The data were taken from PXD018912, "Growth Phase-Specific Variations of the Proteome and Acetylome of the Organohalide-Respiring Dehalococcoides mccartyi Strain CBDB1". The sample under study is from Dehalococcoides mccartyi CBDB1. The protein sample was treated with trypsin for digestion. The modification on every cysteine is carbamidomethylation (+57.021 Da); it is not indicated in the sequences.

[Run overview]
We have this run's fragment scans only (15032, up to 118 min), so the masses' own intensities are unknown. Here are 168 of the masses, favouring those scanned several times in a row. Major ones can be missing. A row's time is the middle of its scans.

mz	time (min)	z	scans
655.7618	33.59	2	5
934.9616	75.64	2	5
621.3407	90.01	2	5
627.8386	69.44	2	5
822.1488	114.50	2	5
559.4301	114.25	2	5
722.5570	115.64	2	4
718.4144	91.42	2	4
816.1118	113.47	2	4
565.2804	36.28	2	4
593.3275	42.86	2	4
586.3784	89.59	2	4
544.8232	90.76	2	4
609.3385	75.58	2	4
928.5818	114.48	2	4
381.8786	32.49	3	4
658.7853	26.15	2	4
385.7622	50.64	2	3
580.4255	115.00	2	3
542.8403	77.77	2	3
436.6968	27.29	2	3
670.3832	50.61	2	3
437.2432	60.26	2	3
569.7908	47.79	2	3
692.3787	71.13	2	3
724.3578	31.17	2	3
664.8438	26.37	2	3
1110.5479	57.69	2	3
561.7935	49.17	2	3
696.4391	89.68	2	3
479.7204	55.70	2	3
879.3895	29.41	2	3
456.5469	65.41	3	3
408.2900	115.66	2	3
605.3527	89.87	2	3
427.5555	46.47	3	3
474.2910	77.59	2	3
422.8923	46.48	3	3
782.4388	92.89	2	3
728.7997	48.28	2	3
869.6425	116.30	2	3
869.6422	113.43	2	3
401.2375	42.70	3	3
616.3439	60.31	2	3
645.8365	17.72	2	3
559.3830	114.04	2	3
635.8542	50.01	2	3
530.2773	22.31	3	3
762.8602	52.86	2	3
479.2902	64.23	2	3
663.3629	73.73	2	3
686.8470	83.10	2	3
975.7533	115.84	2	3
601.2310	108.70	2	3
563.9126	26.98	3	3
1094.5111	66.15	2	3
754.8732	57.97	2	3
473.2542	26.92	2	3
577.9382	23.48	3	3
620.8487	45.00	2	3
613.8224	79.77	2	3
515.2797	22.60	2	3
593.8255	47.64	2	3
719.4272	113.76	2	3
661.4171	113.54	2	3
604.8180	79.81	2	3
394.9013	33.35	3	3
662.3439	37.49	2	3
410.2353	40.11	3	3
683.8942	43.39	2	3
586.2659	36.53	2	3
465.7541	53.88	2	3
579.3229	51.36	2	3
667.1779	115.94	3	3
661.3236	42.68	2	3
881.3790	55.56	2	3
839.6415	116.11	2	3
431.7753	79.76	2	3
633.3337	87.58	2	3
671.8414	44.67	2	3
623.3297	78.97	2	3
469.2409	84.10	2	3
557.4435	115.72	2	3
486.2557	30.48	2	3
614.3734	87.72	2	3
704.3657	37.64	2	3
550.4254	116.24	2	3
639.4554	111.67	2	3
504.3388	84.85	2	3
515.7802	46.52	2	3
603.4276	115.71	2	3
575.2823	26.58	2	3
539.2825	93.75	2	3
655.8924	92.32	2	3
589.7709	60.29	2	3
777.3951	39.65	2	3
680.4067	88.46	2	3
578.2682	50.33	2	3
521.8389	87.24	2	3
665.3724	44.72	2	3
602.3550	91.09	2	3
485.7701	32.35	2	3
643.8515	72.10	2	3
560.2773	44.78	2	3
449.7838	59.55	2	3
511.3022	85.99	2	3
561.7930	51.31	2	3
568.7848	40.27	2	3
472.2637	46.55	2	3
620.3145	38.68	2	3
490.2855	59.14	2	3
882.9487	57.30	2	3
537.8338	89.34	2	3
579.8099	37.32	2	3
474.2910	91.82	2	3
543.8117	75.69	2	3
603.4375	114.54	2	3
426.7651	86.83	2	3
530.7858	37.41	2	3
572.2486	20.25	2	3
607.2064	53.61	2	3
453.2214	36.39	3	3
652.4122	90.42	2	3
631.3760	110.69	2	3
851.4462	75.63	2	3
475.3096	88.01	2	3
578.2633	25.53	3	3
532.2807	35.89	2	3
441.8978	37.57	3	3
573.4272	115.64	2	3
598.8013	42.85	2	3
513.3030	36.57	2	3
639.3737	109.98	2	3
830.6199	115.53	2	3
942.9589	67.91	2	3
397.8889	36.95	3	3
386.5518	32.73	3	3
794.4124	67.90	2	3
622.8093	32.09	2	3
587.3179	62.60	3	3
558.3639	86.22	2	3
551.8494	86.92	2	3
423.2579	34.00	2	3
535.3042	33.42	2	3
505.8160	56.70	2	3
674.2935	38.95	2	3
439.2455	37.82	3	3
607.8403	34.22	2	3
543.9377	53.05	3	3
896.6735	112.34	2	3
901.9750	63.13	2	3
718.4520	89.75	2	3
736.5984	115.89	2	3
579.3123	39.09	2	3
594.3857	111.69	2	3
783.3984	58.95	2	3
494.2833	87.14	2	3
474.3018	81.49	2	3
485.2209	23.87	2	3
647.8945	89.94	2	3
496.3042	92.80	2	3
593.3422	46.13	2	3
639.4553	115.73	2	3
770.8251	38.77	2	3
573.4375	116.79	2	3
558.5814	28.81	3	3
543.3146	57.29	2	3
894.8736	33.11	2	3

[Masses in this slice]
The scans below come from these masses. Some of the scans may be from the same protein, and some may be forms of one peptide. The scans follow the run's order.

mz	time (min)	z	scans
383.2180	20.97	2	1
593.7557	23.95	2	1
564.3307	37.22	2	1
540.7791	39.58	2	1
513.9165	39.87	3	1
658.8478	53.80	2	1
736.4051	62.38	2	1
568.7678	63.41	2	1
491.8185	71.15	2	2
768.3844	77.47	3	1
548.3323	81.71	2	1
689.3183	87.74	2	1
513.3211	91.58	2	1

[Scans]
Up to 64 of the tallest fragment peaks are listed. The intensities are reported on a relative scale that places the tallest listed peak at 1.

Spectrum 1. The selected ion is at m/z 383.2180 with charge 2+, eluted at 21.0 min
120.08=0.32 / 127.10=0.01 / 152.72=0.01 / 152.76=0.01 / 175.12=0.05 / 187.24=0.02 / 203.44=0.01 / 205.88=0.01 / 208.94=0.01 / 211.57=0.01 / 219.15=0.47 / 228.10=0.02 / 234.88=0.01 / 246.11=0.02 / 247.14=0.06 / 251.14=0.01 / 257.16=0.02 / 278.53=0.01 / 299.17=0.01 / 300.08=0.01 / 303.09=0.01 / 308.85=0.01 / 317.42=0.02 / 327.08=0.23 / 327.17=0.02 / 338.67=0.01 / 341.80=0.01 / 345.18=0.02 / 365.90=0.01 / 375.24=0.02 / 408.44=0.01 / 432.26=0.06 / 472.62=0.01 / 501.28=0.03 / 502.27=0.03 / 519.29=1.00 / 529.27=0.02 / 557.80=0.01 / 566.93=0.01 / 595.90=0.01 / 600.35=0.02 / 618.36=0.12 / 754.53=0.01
Top candidate: FVSGTVR [0.99]
From: Argininosuccinate synthase (argG, Q3ZYG0)
What each peak is:
ion	m/z
y5	519.29
a2	219.15
imm. F	120.08
y6	618.36
b2	247.14
y4	432.26
y1	175.12
y5-NH3	502.27
y5-H2O	501.28
internal-SGT-H2O	228.10
internal-VSGT	345.18
y2-NH3	257.16
y3	375.24
internal-SGT	246.11
y6-H2O	600.35
y5-H2O^2+	251.14

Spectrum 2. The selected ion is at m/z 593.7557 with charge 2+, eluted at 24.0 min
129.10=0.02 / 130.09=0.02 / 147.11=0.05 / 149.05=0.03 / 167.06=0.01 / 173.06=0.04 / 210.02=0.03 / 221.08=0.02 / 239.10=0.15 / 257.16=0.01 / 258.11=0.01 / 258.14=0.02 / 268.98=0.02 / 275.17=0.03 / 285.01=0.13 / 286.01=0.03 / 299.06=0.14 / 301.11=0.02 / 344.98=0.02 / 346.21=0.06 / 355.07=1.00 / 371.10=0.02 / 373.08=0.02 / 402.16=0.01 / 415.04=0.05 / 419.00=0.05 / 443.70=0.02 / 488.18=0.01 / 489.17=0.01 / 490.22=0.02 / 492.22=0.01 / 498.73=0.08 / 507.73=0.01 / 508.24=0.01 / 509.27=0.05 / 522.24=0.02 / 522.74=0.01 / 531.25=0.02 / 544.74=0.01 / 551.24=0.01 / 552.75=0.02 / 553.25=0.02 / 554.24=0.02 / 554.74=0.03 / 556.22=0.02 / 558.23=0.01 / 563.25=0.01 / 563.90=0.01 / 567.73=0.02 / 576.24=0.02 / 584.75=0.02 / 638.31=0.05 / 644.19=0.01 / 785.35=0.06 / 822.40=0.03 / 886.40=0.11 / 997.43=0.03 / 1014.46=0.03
Top candidate: [Carbamyl]-EQTM[Oxidation]EYAQK [0.90]
From: Argininosuccinate synthase (argG, Q3ZYG0)
What each peak is:
ion	m/z
y7	886.40
y8-H2O^2+	498.73
y3	346.21
y6	785.35
y1	147.11
y4	509.27
y5	638.31
b1	173.06
y2	275.17
y7-CH4SO	822.40
y8	1014.46
y8-NH3	997.43
y7^2+	443.70
y1-NH3	130.09
y2-NH3	258.14
b2	301.11
y1-H2O	129.10
precursor-H2O^2+	584.75
b3	402.16
y8^2+ isotope	508.24
y8^2+	507.73
y2-H2O	257.16

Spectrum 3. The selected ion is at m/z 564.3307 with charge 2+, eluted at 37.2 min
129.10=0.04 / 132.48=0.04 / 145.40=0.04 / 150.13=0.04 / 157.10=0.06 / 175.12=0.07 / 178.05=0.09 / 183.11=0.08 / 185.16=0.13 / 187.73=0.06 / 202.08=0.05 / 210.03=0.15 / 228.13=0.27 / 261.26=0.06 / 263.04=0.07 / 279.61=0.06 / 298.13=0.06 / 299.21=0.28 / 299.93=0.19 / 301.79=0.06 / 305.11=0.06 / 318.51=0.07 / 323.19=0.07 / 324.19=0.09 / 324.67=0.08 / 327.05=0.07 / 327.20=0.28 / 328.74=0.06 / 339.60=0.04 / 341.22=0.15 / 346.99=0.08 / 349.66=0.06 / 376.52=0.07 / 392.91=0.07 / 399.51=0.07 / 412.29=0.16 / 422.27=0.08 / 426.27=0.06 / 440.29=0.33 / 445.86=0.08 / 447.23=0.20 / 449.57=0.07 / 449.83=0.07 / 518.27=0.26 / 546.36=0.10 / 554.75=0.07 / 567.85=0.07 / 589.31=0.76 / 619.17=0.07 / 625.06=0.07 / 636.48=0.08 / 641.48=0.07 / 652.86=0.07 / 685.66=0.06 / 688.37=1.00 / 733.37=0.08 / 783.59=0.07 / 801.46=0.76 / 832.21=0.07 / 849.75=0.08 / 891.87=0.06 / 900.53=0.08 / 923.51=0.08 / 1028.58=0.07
Top candidate: VGAVIVAAGQSR [0.99]
From: 2-C-methyl-D-erythritol 4-phosphate cytidylyltransferase (ispD, Q3ZWE1)
What each peak is:
ion	m/z
y7	688.37
y8	801.46
y6	589.31
b5	440.29
b4	327.20
a4	299.21
b3	228.13
y5	518.27
y4	447.23
a5	412.29
internal-GAVI	341.22
y9	900.53
b5-H2O	422.27
y11	1028.58
y1	175.12
b2	157.10
a2	129.10

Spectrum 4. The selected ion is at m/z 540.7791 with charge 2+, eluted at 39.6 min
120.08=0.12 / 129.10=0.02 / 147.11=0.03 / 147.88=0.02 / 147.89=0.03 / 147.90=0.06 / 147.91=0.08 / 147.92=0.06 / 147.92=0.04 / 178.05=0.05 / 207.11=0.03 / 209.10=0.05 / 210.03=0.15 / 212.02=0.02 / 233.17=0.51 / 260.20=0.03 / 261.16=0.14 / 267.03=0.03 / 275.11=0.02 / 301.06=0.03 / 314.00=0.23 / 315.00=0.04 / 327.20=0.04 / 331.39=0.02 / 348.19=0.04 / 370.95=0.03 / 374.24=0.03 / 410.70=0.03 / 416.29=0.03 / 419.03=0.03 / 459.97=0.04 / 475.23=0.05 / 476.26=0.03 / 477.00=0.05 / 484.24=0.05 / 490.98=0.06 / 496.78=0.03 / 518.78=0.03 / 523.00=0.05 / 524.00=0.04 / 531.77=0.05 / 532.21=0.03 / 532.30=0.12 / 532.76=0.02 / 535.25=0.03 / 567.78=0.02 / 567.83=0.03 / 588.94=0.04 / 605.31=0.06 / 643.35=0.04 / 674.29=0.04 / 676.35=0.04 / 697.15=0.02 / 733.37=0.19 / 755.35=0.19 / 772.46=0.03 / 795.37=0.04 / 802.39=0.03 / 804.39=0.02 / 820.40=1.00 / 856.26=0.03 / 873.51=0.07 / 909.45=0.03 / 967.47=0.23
Top candidate: IFSGACANIK [0.99]
From: 2-C-methyl-D-erythritol 4-phosphate cytidylyltransferase (ispD, Q3ZWE1)
What each peak is:
ion	m/z
y8	820.40
a2	233.17
y9	967.47
y7	733.37
b2	261.16
imm. F	120.08
y5	605.31
y9^2+	484.24
y9-H2O^2+	475.23
precursor-H2O^2+	531.77
y6	676.35
b3	348.19
y8-H2O	802.39
y8^2+	410.70
y1	147.11
y2	260.20
y3	374.24
y1-H2O	129.10

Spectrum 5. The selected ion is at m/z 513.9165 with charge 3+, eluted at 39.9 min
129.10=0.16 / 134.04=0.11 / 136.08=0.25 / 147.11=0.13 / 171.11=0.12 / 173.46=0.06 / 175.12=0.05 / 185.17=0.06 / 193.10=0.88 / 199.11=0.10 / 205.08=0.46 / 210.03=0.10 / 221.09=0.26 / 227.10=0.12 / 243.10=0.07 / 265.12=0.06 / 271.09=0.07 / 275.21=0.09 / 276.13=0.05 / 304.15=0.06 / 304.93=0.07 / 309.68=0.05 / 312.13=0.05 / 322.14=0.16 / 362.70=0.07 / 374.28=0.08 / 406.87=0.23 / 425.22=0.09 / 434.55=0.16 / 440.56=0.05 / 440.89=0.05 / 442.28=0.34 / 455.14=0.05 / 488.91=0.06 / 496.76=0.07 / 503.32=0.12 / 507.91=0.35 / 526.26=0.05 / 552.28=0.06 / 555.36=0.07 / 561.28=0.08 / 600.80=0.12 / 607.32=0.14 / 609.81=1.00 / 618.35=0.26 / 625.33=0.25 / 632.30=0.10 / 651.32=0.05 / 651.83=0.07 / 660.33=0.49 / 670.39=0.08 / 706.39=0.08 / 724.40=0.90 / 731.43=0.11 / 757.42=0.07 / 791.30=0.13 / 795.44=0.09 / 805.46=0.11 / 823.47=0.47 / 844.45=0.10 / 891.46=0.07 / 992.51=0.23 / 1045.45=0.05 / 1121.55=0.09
Top candidate: GYTPETCLDEVKK [0.99]
From: Uncharacterized protein (cbdbA818, A0A916NZ98)
What each peak is:
ion	m/z
y10^2+	609.81
a2	193.10
y11^2+	660.33
precursor-H2O^3+	507.91
b2	221.09
y5	618.35
imm. Y	136.08
y8	992.51
y10^3+	406.87
y1-H2O	129.10
b3	322.14
b7-H2O	791.30
y1	147.11
internal-PE	227.10
internal-TP-CO	171.11
y4	503.32
y10-H2O^2+	600.80
y6	731.43
internal-TP	199.11
y2	275.21
y9	1121.55
y3	374.28
y9^2+	561.28
y7	891.46
y8^2+	496.76
y11-H2O^2+ isotope	651.83
y9-H2O^2+	552.28
internal-YT	265.12
y11^3+ isotope	440.89
y11-H2O^2+	651.32
y5^2+	309.68
y11^3+	440.56
Looks chimeric with: SSHITVVVAD (2+, m/z 514.27): y1 134.04, y2 205.08, y3 304.15, b3 312.13, b4 425.22, b5 526.26, b6 625.33, b7 724.40, b8 823.47

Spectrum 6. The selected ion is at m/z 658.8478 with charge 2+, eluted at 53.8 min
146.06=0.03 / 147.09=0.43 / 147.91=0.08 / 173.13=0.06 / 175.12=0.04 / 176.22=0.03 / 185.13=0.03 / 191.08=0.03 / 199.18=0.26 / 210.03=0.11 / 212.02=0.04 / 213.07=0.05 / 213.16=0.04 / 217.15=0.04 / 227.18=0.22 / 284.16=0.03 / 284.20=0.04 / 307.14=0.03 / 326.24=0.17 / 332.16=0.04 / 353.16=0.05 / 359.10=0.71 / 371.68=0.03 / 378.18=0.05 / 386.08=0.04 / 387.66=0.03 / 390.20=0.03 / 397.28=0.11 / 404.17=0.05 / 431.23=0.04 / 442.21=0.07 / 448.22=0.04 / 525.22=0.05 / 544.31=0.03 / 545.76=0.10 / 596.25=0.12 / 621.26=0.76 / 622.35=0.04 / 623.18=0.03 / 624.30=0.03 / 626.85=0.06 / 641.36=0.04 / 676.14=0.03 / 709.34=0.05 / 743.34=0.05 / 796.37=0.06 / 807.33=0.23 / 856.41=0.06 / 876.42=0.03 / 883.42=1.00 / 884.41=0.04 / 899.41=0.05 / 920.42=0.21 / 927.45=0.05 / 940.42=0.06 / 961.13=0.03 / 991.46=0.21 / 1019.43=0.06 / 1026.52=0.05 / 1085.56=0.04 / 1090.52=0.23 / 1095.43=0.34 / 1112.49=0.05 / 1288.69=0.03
Top candidate: LIVAIM[Oxidation]PDSGER [0.99]
From: Cysteine synthase (cysK, A0A916KMR1)
What each peak is:
ion	m/z
a2	199.18
y10	1090.52
y7	807.33
b2	227.18
y8	920.42
y9	991.46
b3	326.24
b4	397.28
y10^2+	545.76
precursor-CH4SO^2+	626.85
y8-CH4SO	856.41
y10-CH4SO	1026.52
y9-CH4SO	927.45
y7-CH4SO	743.34
y7^2+	404.17
internal-VAIM[Oxidation]	431.23
internal-AIM[Oxidation]	332.16
internal-IVA	284.20
y1	175.12
y4	448.22

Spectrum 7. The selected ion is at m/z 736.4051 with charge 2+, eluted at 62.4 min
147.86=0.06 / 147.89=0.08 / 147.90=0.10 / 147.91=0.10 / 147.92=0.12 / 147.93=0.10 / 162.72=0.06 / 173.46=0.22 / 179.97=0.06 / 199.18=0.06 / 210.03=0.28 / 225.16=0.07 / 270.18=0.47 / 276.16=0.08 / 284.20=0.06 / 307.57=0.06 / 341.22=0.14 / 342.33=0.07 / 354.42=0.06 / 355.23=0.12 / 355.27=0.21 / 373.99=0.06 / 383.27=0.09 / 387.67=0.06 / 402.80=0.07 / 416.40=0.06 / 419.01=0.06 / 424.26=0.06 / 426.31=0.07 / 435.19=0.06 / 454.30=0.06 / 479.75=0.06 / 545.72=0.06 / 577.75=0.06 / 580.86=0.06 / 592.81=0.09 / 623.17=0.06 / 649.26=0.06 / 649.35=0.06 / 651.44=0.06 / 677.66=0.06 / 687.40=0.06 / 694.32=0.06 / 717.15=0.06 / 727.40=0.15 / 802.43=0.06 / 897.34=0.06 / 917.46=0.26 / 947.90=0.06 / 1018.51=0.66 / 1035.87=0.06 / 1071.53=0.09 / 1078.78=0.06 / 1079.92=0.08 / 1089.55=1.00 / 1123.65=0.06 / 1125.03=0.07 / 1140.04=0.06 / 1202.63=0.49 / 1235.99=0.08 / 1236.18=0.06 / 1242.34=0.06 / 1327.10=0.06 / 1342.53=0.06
Top candidate: VGIIATDDAQLVEK [0.99]
From: 2-C-methyl-D-erythritol 4-phosphate cytidylyltransferase (ispD, Q3ZWE1)
What each peak is:
ion	m/z
y10	1089.55
y9	1018.51
y11	1202.63
b3	270.18
y8	917.46
a4	355.27
precursor-H2O^2+	727.40
internal-QLV	341.22
internal-GIIA	355.23
y11-H2O^2+	592.81
y10-H2O	1071.53
b4	383.27
y2	276.16
a5	426.31
y12-H2O^2+	649.35
internal-GII	284.20
y7	802.43
b5	454.30
y6	687.40

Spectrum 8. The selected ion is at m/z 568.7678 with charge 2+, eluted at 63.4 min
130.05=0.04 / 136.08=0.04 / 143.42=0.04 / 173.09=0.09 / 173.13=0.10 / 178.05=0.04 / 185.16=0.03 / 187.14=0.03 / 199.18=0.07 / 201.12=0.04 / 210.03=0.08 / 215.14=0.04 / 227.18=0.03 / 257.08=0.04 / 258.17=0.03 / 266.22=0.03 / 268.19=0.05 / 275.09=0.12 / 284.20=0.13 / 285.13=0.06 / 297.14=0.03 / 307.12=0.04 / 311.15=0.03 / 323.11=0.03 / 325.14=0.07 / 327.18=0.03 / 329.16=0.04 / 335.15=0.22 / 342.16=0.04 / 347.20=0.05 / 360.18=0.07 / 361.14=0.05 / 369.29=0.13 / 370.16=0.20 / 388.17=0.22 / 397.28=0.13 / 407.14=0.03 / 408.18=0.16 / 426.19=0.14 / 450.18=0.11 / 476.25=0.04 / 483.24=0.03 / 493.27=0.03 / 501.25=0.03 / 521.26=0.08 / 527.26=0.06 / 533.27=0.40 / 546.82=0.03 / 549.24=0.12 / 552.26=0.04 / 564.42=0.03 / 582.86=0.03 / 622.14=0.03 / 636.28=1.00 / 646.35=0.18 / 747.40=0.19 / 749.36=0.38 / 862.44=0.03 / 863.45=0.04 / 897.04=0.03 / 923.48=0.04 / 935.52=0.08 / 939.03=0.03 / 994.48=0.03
Top candidate: unassigned

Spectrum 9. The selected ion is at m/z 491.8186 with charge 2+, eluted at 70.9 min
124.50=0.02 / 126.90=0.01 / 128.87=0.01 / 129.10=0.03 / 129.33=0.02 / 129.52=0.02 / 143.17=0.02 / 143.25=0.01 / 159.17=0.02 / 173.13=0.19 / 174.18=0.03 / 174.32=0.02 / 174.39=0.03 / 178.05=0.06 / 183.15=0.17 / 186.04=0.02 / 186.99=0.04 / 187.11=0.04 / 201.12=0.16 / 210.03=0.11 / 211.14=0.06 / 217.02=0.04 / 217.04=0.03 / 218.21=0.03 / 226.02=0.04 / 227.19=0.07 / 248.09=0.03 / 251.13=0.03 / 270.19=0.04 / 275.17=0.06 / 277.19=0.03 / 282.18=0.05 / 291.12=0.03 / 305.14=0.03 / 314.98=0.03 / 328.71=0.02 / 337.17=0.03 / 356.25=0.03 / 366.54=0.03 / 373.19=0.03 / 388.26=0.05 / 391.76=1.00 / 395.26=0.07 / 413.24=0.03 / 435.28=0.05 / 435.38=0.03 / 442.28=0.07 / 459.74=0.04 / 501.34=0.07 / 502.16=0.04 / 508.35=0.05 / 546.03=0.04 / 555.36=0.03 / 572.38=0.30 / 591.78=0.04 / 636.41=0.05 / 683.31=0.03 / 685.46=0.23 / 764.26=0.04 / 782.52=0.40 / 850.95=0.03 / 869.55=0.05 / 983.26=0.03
Top candidate: LSPLALIQK [0.99]
From: Argininosuccinate synthase (argG, Q3ZYG0)
What each peak is:
ion	m/z
y7^2+	391.76
y7	782.52
y5	572.38
y6	685.46
a2	173.13
internal-PL-CO	183.15
b2	201.12
y4	501.34
internal-PLAL	395.26
y2	275.17
internal-PL	211.14
internal-PLALIQ	636.41
y8	869.55
internal-PLA	282.18
y3	388.26
y8^2+	435.28
internal-PLALI	508.35
y1-H2O	129.10

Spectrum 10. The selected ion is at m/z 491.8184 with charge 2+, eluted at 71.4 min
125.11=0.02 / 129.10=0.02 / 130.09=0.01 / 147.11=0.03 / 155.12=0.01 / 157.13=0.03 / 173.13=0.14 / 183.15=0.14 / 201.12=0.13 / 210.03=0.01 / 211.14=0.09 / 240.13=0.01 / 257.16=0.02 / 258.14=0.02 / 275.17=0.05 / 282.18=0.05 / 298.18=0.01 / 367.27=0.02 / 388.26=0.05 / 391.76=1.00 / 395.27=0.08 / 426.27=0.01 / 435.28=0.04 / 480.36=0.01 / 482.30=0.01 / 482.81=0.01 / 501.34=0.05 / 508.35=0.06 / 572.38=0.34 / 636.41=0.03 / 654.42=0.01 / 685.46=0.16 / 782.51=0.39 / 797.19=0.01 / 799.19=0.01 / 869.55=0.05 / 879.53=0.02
The same precursor as scan 9. The peaks in common include that scan's y3, y4, y5, y6, y7, y7^2+, y8 and y8^2+.
Top candidate: LSPLALIQK [0.99]
From: Argininosuccinate synthase (argG, Q3ZYG0)
What each peak is:
ion	m/z
y7^2+	391.76
y7	782.51
y5	572.38
y6	685.46
internal-PL-CO	183.15
a2	173.13
b2	201.12
internal-PL	211.14
internal-PLAL	395.27
internal-PLALI	508.35
y8	869.55
internal-PLA	282.18
y2	275.17
y4	501.34
y3	388.26
y8^2+	435.28
y1	147.11
internal-PLALIQ	636.41
y2-NH3	258.14
y2-H2O	257.16
y1-H2O	129.10
b5	482.30
y8-H2O^2+	426.27
precursor-H2O^2+	482.81
b3	298.18
y1-NH3	130.09

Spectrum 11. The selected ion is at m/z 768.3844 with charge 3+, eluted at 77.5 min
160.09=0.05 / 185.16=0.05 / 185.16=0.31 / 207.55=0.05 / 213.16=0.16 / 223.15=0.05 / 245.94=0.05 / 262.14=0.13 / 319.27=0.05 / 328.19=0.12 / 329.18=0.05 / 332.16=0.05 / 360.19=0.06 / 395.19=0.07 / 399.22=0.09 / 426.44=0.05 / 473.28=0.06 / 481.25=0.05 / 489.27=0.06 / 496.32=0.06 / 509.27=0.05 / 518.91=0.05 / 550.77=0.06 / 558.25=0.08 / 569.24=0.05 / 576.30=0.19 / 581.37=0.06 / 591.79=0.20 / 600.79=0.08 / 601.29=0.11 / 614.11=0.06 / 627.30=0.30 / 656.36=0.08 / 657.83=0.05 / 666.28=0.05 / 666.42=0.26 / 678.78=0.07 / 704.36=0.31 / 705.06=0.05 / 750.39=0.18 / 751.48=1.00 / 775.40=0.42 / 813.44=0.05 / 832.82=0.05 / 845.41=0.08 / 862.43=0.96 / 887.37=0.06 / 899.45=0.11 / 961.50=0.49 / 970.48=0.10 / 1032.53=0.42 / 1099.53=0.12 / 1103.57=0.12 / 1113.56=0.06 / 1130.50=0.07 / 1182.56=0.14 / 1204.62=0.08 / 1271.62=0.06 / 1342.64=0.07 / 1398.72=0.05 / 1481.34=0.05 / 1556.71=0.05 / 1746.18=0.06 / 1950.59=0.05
Top candidate: LVDAGSINEAETAAVSAQSNLDK [0.99]
From: Small ribosomal subunit protein bS20 (rpsT, Q3ZZW3)
What each peak is:
ion	m/z
y8	862.43
y9	961.50
y10	1032.53
y7	775.40
a2	185.16
y6	704.36
y5	576.30
b2	213.16
b12-H2O	1182.56
y2	262.14
y11	1103.57
b3	328.19
b11	1099.53
b9	899.45
b10	970.48
b4	399.22
y8-NH3	845.41
y12	1204.62
b7	656.36
b14	1342.64
b13	1271.62
y4	489.27
y9^2+	481.25
internal-AGSI	329.18

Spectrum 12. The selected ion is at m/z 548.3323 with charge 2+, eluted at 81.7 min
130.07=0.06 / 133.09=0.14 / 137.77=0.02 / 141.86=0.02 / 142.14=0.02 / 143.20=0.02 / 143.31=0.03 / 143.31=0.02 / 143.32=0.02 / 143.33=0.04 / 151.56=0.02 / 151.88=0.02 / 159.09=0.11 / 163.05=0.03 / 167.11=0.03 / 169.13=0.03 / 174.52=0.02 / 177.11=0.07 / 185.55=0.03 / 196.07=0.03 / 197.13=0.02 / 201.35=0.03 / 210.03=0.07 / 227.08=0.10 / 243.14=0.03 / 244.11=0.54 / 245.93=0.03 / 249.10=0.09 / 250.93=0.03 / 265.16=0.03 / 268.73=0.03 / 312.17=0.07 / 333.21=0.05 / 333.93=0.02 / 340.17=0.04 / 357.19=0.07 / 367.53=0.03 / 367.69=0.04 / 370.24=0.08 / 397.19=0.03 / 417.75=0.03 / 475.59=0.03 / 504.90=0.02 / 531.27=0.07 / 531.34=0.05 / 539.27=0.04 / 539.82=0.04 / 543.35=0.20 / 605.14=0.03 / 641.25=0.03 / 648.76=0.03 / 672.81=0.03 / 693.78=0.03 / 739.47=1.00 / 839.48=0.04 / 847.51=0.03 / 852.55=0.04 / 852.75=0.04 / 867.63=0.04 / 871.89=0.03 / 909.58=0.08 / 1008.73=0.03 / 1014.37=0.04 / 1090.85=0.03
Top candidate: WGIPVPISVK [0.99]
From: Argininosuccinate synthase (argG, Q3ZYG0)
What each peak is:
ion	m/z
y7	739.47
b2	244.11
y5	543.35
imm. W	159.09
y9	909.58
y7^2+	370.24
b3	357.19
y3	333.21
precursor-NH3^2+	539.82
y8	852.55
internal-PV-CO	169.13
internal-PV	197.13

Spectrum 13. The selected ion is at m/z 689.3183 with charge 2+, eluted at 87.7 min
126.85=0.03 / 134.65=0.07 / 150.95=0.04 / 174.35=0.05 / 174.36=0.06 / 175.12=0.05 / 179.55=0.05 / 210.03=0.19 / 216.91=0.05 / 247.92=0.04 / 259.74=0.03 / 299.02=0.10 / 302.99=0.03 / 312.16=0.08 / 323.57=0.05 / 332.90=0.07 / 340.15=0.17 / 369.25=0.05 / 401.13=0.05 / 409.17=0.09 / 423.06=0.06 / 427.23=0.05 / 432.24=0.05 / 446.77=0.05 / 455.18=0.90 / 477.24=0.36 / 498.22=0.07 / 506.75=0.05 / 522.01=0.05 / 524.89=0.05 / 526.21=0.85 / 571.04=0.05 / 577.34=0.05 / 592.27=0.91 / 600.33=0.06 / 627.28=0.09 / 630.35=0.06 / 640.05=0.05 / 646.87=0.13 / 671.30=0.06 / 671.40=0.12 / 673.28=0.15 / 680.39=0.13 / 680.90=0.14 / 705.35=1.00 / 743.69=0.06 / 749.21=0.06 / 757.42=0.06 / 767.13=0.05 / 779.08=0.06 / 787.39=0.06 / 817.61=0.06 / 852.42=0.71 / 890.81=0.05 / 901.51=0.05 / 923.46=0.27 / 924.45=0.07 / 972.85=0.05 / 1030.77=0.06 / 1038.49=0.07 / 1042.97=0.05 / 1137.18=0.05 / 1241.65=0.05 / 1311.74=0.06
Top candidate: [Gln->pyro-Glu]-QDLDAFIDSSQR [0.99]
From: Argininosuccinate synthase (argG, Q3ZYG0)
What each peak is:
ion	m/z
y6	705.35
y5	592.27
b4	455.18
b5	526.21
y7	852.42
y4	477.24
y8	923.46
b3	340.15
b6	673.28
a3	312.16
y9	1038.49
a5	498.22
y1	175.12

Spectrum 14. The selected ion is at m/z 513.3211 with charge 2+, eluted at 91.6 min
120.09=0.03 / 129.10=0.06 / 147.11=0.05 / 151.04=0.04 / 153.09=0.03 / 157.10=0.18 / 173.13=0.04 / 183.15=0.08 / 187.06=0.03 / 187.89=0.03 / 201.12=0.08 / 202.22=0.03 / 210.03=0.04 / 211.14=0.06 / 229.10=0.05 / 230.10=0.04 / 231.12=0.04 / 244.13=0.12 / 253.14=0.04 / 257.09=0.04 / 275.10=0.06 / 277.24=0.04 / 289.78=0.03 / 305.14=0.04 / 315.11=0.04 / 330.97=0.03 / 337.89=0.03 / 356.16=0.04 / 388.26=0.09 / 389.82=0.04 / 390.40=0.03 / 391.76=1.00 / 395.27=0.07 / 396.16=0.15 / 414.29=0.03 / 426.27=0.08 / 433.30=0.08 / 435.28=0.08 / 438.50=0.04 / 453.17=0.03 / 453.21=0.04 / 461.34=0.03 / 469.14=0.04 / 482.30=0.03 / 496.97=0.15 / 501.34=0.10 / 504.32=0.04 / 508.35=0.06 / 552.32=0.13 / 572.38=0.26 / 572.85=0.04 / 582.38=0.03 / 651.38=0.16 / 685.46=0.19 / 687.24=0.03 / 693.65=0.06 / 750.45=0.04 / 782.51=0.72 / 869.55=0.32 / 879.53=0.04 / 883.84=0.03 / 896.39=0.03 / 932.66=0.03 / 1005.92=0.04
Against scan 9, the neutral mass is about 43.00 Da heavier. The peaks in common include scan 9's y3, y4, y5, y6, y7, y7^2+, y8 and y8^2+. Moved by the same mass: that scan's b2 to 244.13.
Top candidate: [Carbamyl]-LSPLALIQK [0.85]
From: Argininosuccinate synthase (argG, Q3ZYG0)
What each peak is:
ion	m/z
y7^2+	391.76
y7	782.51
y8	869.55
y5	572.38
y6	685.46
b1	157.10
b2	244.13
y4	501.34
y3	388.26
y8^2+	435.28
internal-PL-CO	183.15
y8-H2O^2+	426.27
internal-PLAL	395.27
internal-PL	211.14
a1	129.10
internal-PLALI	508.35
y1	147.11
b8	879.53
precursor-H2O^2+	504.32

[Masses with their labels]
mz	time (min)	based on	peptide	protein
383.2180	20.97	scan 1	FVSGTVR	argG
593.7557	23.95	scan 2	[Carbamyl]-EQTM[Oxidation]EYAQK	argG
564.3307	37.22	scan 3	VGAVIVAAGQSR	ispD
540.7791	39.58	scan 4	IFSGACANIK	ispD
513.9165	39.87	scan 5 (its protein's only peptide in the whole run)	GYTPETCLDEVKK	cbdbA818 (rests on one peptide)
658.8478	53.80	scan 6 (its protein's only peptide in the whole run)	LIVAIM[Oxidation]PDSGER	cysK (rests on one peptide)
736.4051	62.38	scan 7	VGIIATDDAQLVEK	ispD
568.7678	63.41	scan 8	unlabelled	-
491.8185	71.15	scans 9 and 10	LSPLALIQK	argG
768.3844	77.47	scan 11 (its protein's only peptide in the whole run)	LVDAGSINEAETAAVSAQSNLDK	rpsT (rests on one peptide)
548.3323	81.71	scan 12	WGIPVPISVK	argG
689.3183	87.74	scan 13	[Gln->pyro-Glu]-QDLDAFIDSSQR	argG
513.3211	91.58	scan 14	[Carbamyl]-LSPLALIQK	argG

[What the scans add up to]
- Scans 1, 2, 9, 10, 12, 13 and 14: 5 peptides of Argininosuccinate synthase (argG, Q3ZYG0). These scans cover residues 152-170, 234-242 and 321-339 of its 406 residues.
- Scans 3, 4 and 7: 3 peptides of 2-C-methyl-D-erythritol 4-phosphate cytidylyltransferase (ispD, Q3ZWE1). These scans cover residues 7-18, 180-193 and 200-209 of its 227 residues.